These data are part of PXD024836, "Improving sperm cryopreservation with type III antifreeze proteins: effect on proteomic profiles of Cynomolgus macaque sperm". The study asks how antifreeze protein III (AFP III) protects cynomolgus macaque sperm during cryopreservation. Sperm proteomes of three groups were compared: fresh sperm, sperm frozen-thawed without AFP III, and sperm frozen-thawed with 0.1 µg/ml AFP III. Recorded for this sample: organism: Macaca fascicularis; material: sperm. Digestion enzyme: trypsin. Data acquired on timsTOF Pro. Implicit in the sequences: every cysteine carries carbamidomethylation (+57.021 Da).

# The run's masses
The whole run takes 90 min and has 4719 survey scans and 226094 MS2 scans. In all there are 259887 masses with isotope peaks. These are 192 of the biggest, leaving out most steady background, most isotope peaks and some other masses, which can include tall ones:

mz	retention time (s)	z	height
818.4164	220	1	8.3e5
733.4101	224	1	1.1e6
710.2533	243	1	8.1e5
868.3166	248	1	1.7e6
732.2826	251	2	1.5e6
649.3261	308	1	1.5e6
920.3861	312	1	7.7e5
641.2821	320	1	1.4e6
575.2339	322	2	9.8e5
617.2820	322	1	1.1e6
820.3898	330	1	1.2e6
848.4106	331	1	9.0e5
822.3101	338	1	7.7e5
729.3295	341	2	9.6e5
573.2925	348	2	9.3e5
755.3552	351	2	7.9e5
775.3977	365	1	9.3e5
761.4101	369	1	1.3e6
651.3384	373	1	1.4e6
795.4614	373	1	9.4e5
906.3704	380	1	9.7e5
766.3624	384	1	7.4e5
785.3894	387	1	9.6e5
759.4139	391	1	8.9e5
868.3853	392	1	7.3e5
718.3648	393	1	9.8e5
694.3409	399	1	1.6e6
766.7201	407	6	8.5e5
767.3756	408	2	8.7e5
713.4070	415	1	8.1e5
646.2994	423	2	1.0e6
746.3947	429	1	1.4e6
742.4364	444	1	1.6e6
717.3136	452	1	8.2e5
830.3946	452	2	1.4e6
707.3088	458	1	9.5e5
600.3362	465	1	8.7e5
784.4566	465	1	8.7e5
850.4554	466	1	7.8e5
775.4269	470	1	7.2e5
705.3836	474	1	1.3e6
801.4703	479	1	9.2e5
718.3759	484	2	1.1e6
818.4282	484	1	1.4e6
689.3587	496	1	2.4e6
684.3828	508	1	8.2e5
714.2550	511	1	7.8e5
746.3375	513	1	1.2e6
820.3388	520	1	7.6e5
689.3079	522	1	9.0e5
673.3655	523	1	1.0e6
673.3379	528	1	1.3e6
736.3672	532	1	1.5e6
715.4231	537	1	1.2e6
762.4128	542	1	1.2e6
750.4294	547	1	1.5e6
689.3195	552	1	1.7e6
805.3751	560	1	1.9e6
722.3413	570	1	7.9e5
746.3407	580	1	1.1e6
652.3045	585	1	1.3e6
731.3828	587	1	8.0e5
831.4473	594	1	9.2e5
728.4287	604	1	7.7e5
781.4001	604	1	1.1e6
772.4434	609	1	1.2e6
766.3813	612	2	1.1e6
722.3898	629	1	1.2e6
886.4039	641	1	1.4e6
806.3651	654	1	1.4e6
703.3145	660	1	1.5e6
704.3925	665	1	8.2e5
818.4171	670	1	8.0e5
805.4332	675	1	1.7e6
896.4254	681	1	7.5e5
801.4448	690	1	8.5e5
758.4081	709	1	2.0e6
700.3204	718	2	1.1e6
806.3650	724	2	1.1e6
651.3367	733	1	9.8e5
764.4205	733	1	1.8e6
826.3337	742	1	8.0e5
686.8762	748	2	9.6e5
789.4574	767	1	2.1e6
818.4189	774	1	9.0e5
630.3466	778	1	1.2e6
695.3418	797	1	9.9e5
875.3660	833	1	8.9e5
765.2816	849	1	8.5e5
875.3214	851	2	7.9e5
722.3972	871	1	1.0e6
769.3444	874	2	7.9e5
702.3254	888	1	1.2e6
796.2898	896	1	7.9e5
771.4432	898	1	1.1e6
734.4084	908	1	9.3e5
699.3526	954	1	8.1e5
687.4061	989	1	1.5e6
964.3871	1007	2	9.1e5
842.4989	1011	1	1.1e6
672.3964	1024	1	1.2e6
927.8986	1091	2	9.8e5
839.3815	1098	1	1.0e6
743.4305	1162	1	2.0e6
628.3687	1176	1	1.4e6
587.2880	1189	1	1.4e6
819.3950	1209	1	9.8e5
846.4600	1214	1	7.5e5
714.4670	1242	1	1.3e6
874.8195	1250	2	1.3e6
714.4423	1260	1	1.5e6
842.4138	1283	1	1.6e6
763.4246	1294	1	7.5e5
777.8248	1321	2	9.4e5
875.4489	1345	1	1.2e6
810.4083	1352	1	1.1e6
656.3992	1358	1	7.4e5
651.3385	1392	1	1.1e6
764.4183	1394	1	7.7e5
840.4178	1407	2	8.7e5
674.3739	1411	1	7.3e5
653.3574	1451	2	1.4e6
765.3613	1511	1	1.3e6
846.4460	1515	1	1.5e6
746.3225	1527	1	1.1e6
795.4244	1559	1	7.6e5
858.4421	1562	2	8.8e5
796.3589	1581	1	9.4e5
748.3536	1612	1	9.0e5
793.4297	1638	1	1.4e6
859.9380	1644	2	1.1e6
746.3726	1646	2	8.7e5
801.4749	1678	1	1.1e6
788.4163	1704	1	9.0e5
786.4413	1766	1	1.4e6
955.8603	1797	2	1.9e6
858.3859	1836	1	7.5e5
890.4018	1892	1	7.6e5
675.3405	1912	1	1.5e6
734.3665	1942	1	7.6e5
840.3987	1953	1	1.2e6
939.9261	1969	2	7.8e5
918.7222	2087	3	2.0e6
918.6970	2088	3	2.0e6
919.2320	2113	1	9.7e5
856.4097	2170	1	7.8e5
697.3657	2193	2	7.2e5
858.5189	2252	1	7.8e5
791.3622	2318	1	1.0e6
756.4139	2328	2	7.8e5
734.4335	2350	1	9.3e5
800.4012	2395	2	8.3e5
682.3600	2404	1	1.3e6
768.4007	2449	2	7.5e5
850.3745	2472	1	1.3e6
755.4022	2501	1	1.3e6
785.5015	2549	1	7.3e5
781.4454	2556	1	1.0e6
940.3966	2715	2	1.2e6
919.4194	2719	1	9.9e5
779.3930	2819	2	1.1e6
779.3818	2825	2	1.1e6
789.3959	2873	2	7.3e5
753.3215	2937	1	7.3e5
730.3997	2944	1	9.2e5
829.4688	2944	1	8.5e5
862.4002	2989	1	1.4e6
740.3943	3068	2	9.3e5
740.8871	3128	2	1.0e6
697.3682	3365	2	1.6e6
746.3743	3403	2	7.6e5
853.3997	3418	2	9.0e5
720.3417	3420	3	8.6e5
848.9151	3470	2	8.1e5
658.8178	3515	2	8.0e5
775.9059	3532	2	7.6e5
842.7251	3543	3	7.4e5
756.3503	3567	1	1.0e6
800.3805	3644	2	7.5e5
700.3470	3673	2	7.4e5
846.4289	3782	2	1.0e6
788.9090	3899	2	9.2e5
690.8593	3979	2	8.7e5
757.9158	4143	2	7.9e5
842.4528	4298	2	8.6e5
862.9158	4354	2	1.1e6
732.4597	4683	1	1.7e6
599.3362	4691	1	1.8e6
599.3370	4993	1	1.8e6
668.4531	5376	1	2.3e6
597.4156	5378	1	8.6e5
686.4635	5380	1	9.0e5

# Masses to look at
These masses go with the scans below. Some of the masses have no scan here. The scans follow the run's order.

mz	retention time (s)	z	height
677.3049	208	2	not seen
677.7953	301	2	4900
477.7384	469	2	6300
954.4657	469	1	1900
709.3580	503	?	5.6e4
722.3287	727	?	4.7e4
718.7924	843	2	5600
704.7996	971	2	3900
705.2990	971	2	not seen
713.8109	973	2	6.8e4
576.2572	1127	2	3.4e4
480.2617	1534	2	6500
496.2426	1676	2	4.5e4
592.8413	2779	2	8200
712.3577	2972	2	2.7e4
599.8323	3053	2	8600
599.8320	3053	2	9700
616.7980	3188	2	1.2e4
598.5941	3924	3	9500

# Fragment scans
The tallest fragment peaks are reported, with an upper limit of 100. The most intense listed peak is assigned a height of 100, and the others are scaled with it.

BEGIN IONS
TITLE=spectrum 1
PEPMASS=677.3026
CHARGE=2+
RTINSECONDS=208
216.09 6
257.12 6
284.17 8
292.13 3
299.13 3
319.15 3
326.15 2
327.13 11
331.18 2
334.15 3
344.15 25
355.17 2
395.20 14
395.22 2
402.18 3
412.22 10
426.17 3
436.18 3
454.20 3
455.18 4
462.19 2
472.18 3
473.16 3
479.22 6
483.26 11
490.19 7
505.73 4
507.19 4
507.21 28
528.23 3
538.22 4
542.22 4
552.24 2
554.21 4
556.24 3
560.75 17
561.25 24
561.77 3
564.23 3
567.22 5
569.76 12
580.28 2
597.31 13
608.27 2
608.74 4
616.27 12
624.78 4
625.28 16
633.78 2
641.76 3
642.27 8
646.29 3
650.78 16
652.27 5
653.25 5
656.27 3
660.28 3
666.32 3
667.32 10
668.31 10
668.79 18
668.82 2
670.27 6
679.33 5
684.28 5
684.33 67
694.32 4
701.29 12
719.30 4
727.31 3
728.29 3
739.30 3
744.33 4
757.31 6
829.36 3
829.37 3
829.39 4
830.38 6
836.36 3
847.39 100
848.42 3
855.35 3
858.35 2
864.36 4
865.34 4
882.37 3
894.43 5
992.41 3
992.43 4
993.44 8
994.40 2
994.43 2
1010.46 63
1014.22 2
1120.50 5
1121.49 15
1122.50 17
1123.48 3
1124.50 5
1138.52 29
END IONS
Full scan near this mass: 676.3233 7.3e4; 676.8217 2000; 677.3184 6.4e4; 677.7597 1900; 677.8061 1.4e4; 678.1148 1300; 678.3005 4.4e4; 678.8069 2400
Proposed sequence: SQQYYSNAQHK, 0.99
Fragment assignments:
257.12	internal QQ
284.17	y2
292.13	internal QY
326.15	b3-18
327.13	b3-17
344.15	b3
395.20	y3-17
412.22	y3
436.18	internal YSNA
483.26	y4
490.19	b4-17
505.73	y8^2
507.21	b4
542.22	internal QYYS
560.75	y9-18^2
561.25	y9-17^2
569.76	y9^2
580.28	y5-17
597.31	y5
624.78	y10-18^2
625.28	y10-17^2
633.78	y10^2
652.27	b5-18
653.25	b5-17
666.32	y6-18
668.79	precursor-17^2
670.27	b5
684.33	y6
739.30	b6-18
757.31	b6
829.39	y7-18
847.39	y7
993.44	y8-17
1010.46	y8
1120.50	y9-18
1121.49	y9-17
1122.50	y9-17 13C
1138.52	y9

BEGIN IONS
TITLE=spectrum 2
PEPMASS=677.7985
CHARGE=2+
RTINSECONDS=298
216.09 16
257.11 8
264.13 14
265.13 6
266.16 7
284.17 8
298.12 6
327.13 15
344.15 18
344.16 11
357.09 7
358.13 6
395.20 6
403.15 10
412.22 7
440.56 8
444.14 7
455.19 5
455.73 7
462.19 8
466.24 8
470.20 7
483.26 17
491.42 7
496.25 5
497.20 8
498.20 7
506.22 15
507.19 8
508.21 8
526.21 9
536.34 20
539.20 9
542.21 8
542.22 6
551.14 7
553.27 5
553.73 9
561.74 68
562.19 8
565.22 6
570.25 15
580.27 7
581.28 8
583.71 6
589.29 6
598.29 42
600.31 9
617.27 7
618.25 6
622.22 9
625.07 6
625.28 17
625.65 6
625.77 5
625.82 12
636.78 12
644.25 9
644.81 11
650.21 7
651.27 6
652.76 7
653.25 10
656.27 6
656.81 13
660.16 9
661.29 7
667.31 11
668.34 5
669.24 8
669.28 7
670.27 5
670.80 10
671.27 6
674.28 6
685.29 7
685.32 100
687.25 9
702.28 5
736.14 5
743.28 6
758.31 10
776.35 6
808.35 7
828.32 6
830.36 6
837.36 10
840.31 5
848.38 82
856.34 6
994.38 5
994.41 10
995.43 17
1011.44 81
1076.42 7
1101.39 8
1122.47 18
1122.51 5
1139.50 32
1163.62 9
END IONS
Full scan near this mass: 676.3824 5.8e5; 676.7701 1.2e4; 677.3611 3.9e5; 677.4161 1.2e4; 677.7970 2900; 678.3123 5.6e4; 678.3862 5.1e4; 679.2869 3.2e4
Against scan 1, this peptide measures about 0.99 Da heavier. Recurring here: that scan's b3, b5, y2 and y4. Shifted by that mass, divided by the ion's charge: scan 1's y5 to 598.29, y6 to 685.32, y7 to 848.38, y8 to 1011.44, y8^2 to 506.22.
Proposed sequence: SQQYYSN(deam)AQHK, 0.98
Fragment assignments:
216.09	b2
284.17	y2
327.13	b3-17
344.15	b3
395.20	y3-17
455.19	internal QYY
466.24	y4-17
483.26	y4
506.22	y8^2
542.22	internal QYYS
561.74	y9-17^2
570.25	y9^2
598.29	y5
625.28	y10-18^2
625.77	y10-17^2
653.25	b5-17
667.31	y6-18
669.28	precursor-17^2
670.27	b5
685.32	y6
830.36	y7-18
848.38	y7
994.41	y8-17
1011.44	y8
1122.47	y9-17
1139.50	y9

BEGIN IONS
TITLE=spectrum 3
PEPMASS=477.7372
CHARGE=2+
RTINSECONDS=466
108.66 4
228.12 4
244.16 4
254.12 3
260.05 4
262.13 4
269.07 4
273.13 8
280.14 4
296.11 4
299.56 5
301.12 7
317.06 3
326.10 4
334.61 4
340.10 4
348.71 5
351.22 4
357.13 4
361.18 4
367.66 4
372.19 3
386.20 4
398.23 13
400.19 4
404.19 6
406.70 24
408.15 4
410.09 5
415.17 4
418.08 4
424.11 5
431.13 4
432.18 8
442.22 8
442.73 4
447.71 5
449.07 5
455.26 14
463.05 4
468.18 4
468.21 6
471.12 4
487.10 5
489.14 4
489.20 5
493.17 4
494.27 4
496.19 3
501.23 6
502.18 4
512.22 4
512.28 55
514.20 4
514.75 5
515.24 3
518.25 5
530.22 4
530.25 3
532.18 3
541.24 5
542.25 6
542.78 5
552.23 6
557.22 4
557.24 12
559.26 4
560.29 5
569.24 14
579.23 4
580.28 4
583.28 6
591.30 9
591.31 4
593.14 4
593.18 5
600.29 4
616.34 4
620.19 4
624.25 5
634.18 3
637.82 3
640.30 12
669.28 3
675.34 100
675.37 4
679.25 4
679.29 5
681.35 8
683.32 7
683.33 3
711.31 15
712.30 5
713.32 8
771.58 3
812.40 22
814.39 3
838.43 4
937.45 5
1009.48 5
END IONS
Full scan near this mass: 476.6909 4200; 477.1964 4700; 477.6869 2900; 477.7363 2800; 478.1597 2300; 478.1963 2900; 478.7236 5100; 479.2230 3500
Proposed sequence: AAHYGGPGPK, 0.99
Fragment assignments:
244.16	y2
262.13	b3-18
280.14	b3
398.23	y4
406.70	y8^2
415.17	internal HYGG
442.22	y9^2
455.26	y5
512.28	y6
557.24	b6
675.34	y7
683.32	a8
711.31	b8
812.40	y8

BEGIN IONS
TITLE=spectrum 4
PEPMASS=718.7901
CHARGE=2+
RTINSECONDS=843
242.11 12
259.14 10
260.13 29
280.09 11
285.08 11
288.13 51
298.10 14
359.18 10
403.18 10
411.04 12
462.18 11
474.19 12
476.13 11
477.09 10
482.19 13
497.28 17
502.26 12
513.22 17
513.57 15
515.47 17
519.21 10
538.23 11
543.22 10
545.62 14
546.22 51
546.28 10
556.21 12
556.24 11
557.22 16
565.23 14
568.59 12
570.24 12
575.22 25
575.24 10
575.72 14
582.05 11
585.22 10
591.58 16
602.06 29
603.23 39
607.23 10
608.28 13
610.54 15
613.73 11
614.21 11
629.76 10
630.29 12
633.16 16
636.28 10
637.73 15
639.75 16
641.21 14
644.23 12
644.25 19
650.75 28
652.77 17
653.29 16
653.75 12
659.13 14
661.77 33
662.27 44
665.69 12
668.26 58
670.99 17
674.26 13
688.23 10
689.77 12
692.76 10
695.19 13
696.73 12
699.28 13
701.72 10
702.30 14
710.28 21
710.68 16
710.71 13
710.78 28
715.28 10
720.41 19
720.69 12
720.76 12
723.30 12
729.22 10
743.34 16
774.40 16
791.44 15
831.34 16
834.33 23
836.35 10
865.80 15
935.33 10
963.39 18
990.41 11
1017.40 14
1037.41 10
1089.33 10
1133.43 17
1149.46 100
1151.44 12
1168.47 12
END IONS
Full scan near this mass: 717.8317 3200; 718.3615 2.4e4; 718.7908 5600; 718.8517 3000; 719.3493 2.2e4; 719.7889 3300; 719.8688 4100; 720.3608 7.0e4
Proposed sequence: TWADECKFEHN, 0.98
Fragment assignments:
260.13	a2
288.13	b2
474.19	b4
482.19	y7^2
546.22	y4
575.24	y9^2
575.72	b9-17^2
585.22	b5-18
603.23	b5
644.25	b10-17^2
652.77	b10^2
668.26	y10^2
710.28	precursor-17^2
834.33	y6
963.39	y7
1149.46	y9

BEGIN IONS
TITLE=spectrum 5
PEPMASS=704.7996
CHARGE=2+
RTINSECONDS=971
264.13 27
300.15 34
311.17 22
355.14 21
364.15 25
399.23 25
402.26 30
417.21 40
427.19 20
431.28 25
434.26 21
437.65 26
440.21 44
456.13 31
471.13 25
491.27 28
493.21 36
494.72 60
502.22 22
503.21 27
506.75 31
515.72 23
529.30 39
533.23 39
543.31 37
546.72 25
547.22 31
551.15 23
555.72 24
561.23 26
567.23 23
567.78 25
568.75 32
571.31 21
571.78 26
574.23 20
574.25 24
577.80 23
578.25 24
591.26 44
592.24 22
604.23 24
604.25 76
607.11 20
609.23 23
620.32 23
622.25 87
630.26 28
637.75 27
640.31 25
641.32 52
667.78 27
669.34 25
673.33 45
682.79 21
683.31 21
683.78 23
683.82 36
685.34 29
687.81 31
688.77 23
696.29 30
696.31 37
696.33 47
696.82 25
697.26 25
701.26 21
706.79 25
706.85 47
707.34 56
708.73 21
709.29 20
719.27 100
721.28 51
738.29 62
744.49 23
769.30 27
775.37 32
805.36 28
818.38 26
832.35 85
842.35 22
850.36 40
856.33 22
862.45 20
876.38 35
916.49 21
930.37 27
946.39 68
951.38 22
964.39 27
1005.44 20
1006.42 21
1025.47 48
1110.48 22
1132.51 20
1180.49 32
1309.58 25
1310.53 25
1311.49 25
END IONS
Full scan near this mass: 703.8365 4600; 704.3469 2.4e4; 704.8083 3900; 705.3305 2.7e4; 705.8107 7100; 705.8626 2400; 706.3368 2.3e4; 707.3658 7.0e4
Proposed sequence: VEAYNIDE(-h2o)TCGR, 0.55 / VEAYNID(-h2o)ETCGR, 0.30
Localization is not certain.
Fragment assignments, taking the likeliest candidate:
300.15	b3
493.21	y4
546.72	y9-17^2
547.22	y9-17^2 13C
604.25	y5
696.29	precursor-17^2
701.26	y6-18
719.27	y6
805.36	b7
832.35	y7
946.39	y8
1180.49	y10

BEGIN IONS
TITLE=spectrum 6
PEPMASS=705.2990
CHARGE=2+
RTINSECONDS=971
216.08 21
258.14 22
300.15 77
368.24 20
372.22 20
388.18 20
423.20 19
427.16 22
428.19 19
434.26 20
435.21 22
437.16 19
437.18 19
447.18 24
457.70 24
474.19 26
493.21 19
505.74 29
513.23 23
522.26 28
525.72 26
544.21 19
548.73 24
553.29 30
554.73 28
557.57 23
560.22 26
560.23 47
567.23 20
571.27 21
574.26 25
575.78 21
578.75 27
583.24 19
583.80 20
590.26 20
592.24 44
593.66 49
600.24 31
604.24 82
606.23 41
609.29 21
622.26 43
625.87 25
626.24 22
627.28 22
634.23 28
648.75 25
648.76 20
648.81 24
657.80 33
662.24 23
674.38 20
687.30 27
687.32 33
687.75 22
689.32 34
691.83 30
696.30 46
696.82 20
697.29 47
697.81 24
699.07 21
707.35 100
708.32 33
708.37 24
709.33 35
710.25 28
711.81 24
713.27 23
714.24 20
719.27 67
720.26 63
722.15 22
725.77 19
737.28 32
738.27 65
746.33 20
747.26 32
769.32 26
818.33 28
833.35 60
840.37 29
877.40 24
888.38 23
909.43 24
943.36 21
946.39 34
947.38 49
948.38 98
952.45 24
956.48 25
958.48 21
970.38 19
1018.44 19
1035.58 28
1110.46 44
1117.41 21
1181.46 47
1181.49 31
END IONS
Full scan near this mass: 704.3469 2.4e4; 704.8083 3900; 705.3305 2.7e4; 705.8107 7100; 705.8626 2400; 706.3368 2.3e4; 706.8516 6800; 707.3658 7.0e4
Proposed sequence: VEAYN(-nh3)IDETCGR, 0.40
Fragment assignments:
300.15	b3
474.19	y8^2
493.21	y4
560.23	b5
604.24	y5-18
622.26	y5
696.30	precursor-18^2
719.27	y6-18
720.26	y6-17
737.28	y6
833.35	y7-17
947.38	y8
1018.44	b9
1110.46	y9
1181.49	y10

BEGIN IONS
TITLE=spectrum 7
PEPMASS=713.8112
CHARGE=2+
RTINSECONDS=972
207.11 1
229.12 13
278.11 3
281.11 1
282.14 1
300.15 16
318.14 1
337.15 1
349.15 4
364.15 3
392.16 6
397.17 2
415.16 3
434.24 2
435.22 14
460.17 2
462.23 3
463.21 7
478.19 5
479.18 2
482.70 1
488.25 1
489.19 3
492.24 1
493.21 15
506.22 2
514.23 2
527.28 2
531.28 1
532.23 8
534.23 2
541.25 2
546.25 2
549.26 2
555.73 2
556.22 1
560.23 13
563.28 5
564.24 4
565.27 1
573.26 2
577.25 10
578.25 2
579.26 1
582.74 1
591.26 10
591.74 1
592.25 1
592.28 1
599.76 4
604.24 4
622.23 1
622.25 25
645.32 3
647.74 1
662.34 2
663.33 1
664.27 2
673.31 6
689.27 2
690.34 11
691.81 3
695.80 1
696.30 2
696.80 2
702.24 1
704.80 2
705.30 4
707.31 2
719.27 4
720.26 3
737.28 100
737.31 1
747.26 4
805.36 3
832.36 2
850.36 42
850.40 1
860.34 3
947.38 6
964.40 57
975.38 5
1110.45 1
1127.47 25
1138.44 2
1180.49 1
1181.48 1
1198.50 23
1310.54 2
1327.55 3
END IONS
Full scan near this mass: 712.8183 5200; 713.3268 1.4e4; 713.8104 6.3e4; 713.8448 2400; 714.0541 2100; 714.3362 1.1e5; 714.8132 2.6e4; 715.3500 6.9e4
Proposed sequence: VEAYNIDETCGR, 0.99
Fragment assignments:
229.12	b2
278.11	internal YN
282.14	b3-18
300.15	b3
349.15	internal AYN
364.15	internal EAY
392.16	y3
435.22	a4
462.23	internal AYNI
463.21	b4
478.19	internal EAYN
482.70	y8^2
493.21	y4
506.22	internal YNID
549.26	a5
555.73	y9-17^2
560.23	b5-17
564.24	y9^2
577.25	b5
599.76	y10^2
604.24	y5-18
622.25	y5
662.34	a6
664.27	y11^2
673.31	b6-17
690.34	b6
704.80	precursor-18^2
705.30	precursor-17^2
719.27	y6-18
720.26	y6-17
737.28	y6
805.36	b7
832.36	y7-18
850.36	y7
947.38	y8-17
964.40	y8
1110.45	y9-17
1127.47	y9
1180.49	y10-18
1181.48	y10-17
1198.50	y10
1327.55	y11

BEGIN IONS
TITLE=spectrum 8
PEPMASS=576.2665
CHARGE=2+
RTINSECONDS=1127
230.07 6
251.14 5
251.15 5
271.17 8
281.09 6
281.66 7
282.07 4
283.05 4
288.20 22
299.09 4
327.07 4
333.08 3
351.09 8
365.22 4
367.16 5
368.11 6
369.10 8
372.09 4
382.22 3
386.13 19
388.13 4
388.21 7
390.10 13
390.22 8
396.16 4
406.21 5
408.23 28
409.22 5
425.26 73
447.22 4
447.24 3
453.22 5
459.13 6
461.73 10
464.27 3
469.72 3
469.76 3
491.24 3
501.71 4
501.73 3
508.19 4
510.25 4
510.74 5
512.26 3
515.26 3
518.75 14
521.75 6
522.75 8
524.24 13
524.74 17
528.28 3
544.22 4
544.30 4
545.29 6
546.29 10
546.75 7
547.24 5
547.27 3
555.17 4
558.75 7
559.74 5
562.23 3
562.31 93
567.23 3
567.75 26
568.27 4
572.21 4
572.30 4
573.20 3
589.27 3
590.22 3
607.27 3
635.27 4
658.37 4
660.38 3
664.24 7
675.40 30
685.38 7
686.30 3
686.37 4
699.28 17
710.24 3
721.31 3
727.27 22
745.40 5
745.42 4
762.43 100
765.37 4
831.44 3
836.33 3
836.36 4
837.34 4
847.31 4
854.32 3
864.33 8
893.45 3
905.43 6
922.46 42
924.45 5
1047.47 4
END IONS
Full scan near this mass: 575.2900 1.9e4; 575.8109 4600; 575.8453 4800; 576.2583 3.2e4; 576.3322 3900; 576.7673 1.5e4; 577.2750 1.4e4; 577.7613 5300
Proposed sequence: DNCSLHHLR, 0.99
Fragment assignments:
251.15	internal LH
271.17	y2-17
281.66	y4^2
288.20	y2
372.09	b3-18
388.21	internal LHH
390.10	b3
408.23	y3-17
425.26	y3
453.22	y7-17^2
461.73	y7^2
518.75	y8^2
544.30	y4-18
545.29	y4-17
562.31	y4
567.75	precursor-17^2
572.21	b5-18
573.20	b5-17
590.22	b5
658.37	y5-17
675.40	y5
699.28	a6
710.24	b6-17
727.27	b6
745.40	y6-17
762.43	y6
847.31	b7-17
864.33	b7
905.43	y7-17
922.46	y7

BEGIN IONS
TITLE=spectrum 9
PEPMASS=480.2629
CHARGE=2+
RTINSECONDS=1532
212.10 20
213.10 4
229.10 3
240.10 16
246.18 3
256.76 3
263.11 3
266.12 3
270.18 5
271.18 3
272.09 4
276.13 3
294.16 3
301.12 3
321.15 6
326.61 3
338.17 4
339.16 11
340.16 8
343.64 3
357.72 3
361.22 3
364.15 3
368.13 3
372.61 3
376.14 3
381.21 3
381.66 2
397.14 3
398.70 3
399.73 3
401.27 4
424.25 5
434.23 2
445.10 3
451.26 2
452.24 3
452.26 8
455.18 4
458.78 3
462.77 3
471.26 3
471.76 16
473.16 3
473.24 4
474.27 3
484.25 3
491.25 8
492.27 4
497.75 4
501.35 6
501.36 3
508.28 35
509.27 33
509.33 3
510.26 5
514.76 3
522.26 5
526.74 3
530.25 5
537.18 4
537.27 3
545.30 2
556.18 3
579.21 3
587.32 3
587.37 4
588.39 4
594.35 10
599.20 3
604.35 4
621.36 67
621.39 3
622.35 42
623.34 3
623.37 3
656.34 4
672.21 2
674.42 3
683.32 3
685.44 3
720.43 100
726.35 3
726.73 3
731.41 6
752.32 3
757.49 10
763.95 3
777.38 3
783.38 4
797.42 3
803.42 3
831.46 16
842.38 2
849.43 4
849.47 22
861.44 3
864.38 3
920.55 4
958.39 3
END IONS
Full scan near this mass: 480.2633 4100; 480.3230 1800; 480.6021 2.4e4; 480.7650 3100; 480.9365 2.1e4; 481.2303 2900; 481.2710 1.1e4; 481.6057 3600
Proposed sequence: QE(-h2o)VLGLYR, 0.80
Fragment assignments:
212.10	a2
213.10	a2 13C
240.10	b2
270.18	internal VLG
321.15	b3-18
338.17	y2
339.16	b3
381.21	internal E(-h2o)VLG
424.25	a4
434.23	b4-18
451.26	y3
452.24	b4
471.26	precursor-18^2
471.76	precursor-17^2
491.25	b5-18
508.28	y4
509.27	b5
594.35	a6
604.35	b6-18
621.36	y5
622.35	b6
720.43	y6
831.46	y7

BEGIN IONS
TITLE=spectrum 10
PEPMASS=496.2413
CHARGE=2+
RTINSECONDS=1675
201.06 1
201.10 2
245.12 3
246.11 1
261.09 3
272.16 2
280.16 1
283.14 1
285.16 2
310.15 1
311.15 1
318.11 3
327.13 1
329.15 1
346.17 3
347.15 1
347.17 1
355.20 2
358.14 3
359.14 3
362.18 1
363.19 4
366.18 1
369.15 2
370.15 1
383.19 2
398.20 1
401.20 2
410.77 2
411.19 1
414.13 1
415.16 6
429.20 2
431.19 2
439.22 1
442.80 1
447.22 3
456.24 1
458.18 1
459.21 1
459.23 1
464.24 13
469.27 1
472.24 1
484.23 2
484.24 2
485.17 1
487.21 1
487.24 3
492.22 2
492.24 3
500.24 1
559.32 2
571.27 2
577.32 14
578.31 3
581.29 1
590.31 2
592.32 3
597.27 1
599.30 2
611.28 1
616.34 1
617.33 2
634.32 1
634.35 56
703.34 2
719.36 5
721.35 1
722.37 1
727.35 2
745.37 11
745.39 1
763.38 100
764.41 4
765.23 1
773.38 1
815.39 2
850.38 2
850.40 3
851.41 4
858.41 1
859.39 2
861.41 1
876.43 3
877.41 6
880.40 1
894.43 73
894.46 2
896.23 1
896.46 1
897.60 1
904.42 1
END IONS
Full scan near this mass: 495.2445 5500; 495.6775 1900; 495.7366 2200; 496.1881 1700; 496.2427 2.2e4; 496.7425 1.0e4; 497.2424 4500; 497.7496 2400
Proposed sequence: PMEGLTTSR, 0.99
Fragment assignments:
201.10	a2
245.12	y2-17
272.16	internal GLT
280.16	y5-18^2
318.11	internal MEG
346.17	y3-17
358.14	b3
363.19	y3
415.16	b4
431.19	internal MEGL
447.22	y4-17
464.24	y4
487.24	precursor-18^2
559.32	y5-18
577.32	y5
611.28	b6-18
616.34	y6-18
634.35	y6
745.37	y7-18
763.38	y7
894.43	y8

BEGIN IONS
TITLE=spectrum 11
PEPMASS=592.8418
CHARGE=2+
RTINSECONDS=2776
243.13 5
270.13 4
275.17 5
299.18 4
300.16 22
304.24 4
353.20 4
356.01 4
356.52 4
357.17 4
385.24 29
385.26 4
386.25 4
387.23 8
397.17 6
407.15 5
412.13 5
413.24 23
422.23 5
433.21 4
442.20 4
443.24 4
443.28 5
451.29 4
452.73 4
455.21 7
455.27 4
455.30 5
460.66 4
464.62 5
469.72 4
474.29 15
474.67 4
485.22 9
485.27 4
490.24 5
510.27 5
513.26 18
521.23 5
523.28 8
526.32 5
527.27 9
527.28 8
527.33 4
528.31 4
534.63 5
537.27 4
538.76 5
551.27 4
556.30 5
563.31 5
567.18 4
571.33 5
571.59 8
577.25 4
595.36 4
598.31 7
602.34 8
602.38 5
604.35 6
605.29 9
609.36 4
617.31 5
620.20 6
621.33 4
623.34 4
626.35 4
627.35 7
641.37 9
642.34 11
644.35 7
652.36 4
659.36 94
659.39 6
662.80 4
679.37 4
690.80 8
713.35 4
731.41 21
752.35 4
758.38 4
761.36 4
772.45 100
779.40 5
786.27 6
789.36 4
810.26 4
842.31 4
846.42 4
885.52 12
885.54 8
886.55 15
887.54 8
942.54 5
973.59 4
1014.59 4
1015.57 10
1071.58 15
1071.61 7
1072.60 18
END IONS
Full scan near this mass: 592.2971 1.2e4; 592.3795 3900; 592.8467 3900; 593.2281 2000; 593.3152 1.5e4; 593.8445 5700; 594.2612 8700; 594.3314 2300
Proposed sequence: IGEILGQLDVK, 0.99
Fragment assignments:
300.16	b3
385.24	a4
413.24	b4
443.28	y8^2
474.29	y4
526.32	b5
602.34	y5
641.37	y6-18
642.34	y6-17
659.36	y6
772.45	y7
885.54	y8
1014.59	y9
1071.61	y10

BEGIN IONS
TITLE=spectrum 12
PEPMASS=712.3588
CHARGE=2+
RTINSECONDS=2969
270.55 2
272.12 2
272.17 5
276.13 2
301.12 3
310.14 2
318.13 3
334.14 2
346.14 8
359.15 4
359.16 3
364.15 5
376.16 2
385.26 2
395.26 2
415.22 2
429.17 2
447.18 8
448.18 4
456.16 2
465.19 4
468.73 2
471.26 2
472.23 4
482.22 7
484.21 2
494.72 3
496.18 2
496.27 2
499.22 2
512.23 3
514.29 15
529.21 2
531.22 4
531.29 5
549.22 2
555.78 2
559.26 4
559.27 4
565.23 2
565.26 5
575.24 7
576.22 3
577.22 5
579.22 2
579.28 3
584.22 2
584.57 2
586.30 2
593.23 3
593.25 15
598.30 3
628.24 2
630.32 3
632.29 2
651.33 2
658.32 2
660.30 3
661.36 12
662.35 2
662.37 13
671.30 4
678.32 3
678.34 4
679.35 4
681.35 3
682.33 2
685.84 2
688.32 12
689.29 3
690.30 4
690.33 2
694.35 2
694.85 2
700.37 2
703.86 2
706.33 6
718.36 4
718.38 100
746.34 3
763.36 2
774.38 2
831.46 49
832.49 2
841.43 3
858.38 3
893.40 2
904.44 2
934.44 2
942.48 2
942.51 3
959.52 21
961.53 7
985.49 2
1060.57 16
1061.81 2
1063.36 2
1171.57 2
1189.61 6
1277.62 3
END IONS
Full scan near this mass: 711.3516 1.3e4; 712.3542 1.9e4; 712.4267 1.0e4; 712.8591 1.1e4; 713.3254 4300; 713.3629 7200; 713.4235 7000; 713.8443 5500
Proposed sequence: FSETQIGFEIPR, 0.99
Fragment assignments:
272.17	y2
318.13	internal SET
334.14	internal GFE
346.14	b3-18
364.15	b3
447.18	b4-18
465.19	b4
471.26	y8-18^2
472.23	internal ETQI
514.29	y4
565.26	a5
575.24	b5-18
576.22	b5-17
586.30	y10-18^2
593.25	b5
661.36	y5
678.34	a6
688.32	b6-18
700.37	y6-18
706.33	b6
718.38	y6
763.36	b7
831.46	y7
893.40	b8-17
959.52	y8
1060.57	y9
1189.61	y10

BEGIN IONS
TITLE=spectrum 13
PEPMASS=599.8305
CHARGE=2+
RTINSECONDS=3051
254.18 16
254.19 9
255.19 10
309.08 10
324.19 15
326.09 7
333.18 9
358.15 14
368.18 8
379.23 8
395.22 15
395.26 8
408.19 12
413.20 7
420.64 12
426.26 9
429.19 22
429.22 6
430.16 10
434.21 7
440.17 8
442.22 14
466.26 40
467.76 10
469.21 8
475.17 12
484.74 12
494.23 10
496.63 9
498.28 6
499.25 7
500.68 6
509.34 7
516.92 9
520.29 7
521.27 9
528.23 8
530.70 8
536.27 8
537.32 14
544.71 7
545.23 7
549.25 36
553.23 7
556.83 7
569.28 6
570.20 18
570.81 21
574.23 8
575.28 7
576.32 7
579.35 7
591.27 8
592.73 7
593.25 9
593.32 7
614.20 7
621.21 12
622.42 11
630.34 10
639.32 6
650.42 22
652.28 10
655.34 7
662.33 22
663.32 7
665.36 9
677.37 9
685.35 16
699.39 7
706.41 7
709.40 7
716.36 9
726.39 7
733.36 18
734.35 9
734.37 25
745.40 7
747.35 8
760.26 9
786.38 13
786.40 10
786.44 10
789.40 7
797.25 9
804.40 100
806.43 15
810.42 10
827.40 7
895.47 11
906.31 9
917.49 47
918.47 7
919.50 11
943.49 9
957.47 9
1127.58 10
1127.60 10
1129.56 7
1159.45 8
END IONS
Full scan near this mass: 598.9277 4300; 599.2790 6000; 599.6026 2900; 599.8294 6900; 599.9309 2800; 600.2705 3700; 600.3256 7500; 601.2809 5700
Proposed sequence: VS(-h2o)ILAAIDEASK, 0.40
Fragment assignments:
254.19	a3
395.26	b4
429.19	internal AIDE
434.21	y4
549.25	y5
650.42	b7
662.33	y6
733.36	y7
786.40	y8-18
804.40	y8
917.49	y9

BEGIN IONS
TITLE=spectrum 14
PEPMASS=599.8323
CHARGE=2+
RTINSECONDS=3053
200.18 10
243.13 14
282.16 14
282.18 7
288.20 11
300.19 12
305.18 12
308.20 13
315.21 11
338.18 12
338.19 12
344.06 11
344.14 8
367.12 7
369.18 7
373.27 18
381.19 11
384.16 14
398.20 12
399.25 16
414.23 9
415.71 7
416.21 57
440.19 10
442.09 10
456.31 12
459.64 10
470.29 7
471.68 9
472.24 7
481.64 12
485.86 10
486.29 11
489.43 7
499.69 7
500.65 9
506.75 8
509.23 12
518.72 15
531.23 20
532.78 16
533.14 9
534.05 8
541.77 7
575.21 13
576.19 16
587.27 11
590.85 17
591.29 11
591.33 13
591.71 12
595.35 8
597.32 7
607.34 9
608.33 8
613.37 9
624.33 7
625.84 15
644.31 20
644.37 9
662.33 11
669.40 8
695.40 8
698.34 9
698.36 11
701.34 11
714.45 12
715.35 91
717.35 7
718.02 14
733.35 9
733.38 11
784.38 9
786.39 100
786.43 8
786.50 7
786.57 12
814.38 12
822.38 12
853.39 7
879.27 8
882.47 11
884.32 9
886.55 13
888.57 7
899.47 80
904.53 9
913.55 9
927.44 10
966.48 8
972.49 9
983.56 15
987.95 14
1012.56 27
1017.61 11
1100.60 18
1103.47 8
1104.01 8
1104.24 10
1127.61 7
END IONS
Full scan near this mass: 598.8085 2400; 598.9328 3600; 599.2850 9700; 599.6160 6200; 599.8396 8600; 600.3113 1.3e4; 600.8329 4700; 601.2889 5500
Proposed sequence: none found

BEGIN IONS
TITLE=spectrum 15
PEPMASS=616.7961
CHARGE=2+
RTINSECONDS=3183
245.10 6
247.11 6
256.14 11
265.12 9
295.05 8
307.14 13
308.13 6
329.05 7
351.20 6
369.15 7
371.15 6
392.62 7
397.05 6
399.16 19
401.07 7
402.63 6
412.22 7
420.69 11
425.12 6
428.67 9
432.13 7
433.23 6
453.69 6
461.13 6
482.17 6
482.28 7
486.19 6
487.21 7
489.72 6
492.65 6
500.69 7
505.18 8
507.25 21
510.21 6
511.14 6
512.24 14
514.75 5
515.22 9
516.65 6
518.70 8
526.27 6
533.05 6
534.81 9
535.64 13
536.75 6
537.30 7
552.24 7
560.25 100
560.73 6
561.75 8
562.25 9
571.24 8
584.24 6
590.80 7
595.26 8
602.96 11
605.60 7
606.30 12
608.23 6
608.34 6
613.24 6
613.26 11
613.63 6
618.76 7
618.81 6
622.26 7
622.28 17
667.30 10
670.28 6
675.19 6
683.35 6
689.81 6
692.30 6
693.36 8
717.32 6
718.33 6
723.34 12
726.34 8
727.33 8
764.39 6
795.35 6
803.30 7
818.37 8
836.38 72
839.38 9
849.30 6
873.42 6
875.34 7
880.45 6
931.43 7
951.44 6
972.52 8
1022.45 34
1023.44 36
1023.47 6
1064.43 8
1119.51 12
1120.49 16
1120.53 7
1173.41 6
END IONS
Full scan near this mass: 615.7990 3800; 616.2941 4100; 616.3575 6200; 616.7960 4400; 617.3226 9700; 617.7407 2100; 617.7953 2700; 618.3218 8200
Proposed sequence: LPWDVDTVCK, 0.50 / IPWDVDTVCK, 0.50
Mass alone cannot separate the I and L versions.
Fragment assignments, taking the likeliest candidate:
307.14	y2
399.16	internal PWD
507.25	y4
512.24	b4
560.25	y9^2
613.26	internal PWDVD
622.28	y5
726.34	b6
818.37	y7-18
836.38	y7
1022.45	y8
1119.51	y9

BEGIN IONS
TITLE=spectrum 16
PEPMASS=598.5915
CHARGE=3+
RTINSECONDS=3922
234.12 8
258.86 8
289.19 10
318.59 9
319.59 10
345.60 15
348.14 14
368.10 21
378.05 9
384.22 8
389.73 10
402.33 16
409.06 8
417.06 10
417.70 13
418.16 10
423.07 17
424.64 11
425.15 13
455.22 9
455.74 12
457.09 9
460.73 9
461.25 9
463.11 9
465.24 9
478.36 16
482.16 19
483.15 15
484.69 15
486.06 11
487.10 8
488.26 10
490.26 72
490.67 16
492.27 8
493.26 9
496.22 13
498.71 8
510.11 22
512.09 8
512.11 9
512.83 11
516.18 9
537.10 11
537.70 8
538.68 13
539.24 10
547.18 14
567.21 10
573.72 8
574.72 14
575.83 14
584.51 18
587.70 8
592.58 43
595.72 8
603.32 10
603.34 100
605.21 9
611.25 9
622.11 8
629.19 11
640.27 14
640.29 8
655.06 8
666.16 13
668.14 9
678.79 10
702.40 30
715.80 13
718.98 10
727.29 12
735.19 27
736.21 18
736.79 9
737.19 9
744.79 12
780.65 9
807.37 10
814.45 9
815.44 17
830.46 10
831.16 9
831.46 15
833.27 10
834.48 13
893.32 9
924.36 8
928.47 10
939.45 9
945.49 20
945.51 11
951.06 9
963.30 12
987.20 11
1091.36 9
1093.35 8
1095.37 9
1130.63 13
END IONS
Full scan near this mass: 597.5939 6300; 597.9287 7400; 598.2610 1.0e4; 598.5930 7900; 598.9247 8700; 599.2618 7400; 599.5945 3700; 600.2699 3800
Proposed sequence: unidentified

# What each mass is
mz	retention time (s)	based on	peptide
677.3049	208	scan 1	SQQYYSNAQHK
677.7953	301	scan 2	SQQYYSN(deam)AQHK
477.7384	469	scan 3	AAHYGGPGPK
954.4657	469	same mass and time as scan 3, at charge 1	AAHYGGPGPK
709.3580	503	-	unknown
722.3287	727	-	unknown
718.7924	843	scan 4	TWADECKFEHN
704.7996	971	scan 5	VEAYNIDE(-h2o)TCGR (site uncertain)
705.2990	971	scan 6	VEAYN(-nh3)IDETCGR (only a guess)
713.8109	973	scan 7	VEAYNIDETCGR
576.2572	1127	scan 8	DNCSLHHLR
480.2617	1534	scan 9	QE(-h2o)VLGLYR (uncertain)
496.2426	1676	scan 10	PMEGLTTSR
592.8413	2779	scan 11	IGEILGQLDVK
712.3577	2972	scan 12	FSETQIGFEIPR
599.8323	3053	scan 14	unknown
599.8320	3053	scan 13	VS(-h2o)ILAAIDEASK (only a guess)
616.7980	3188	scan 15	LPWDVDTVCK (I or L uncertain)
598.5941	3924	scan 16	unknown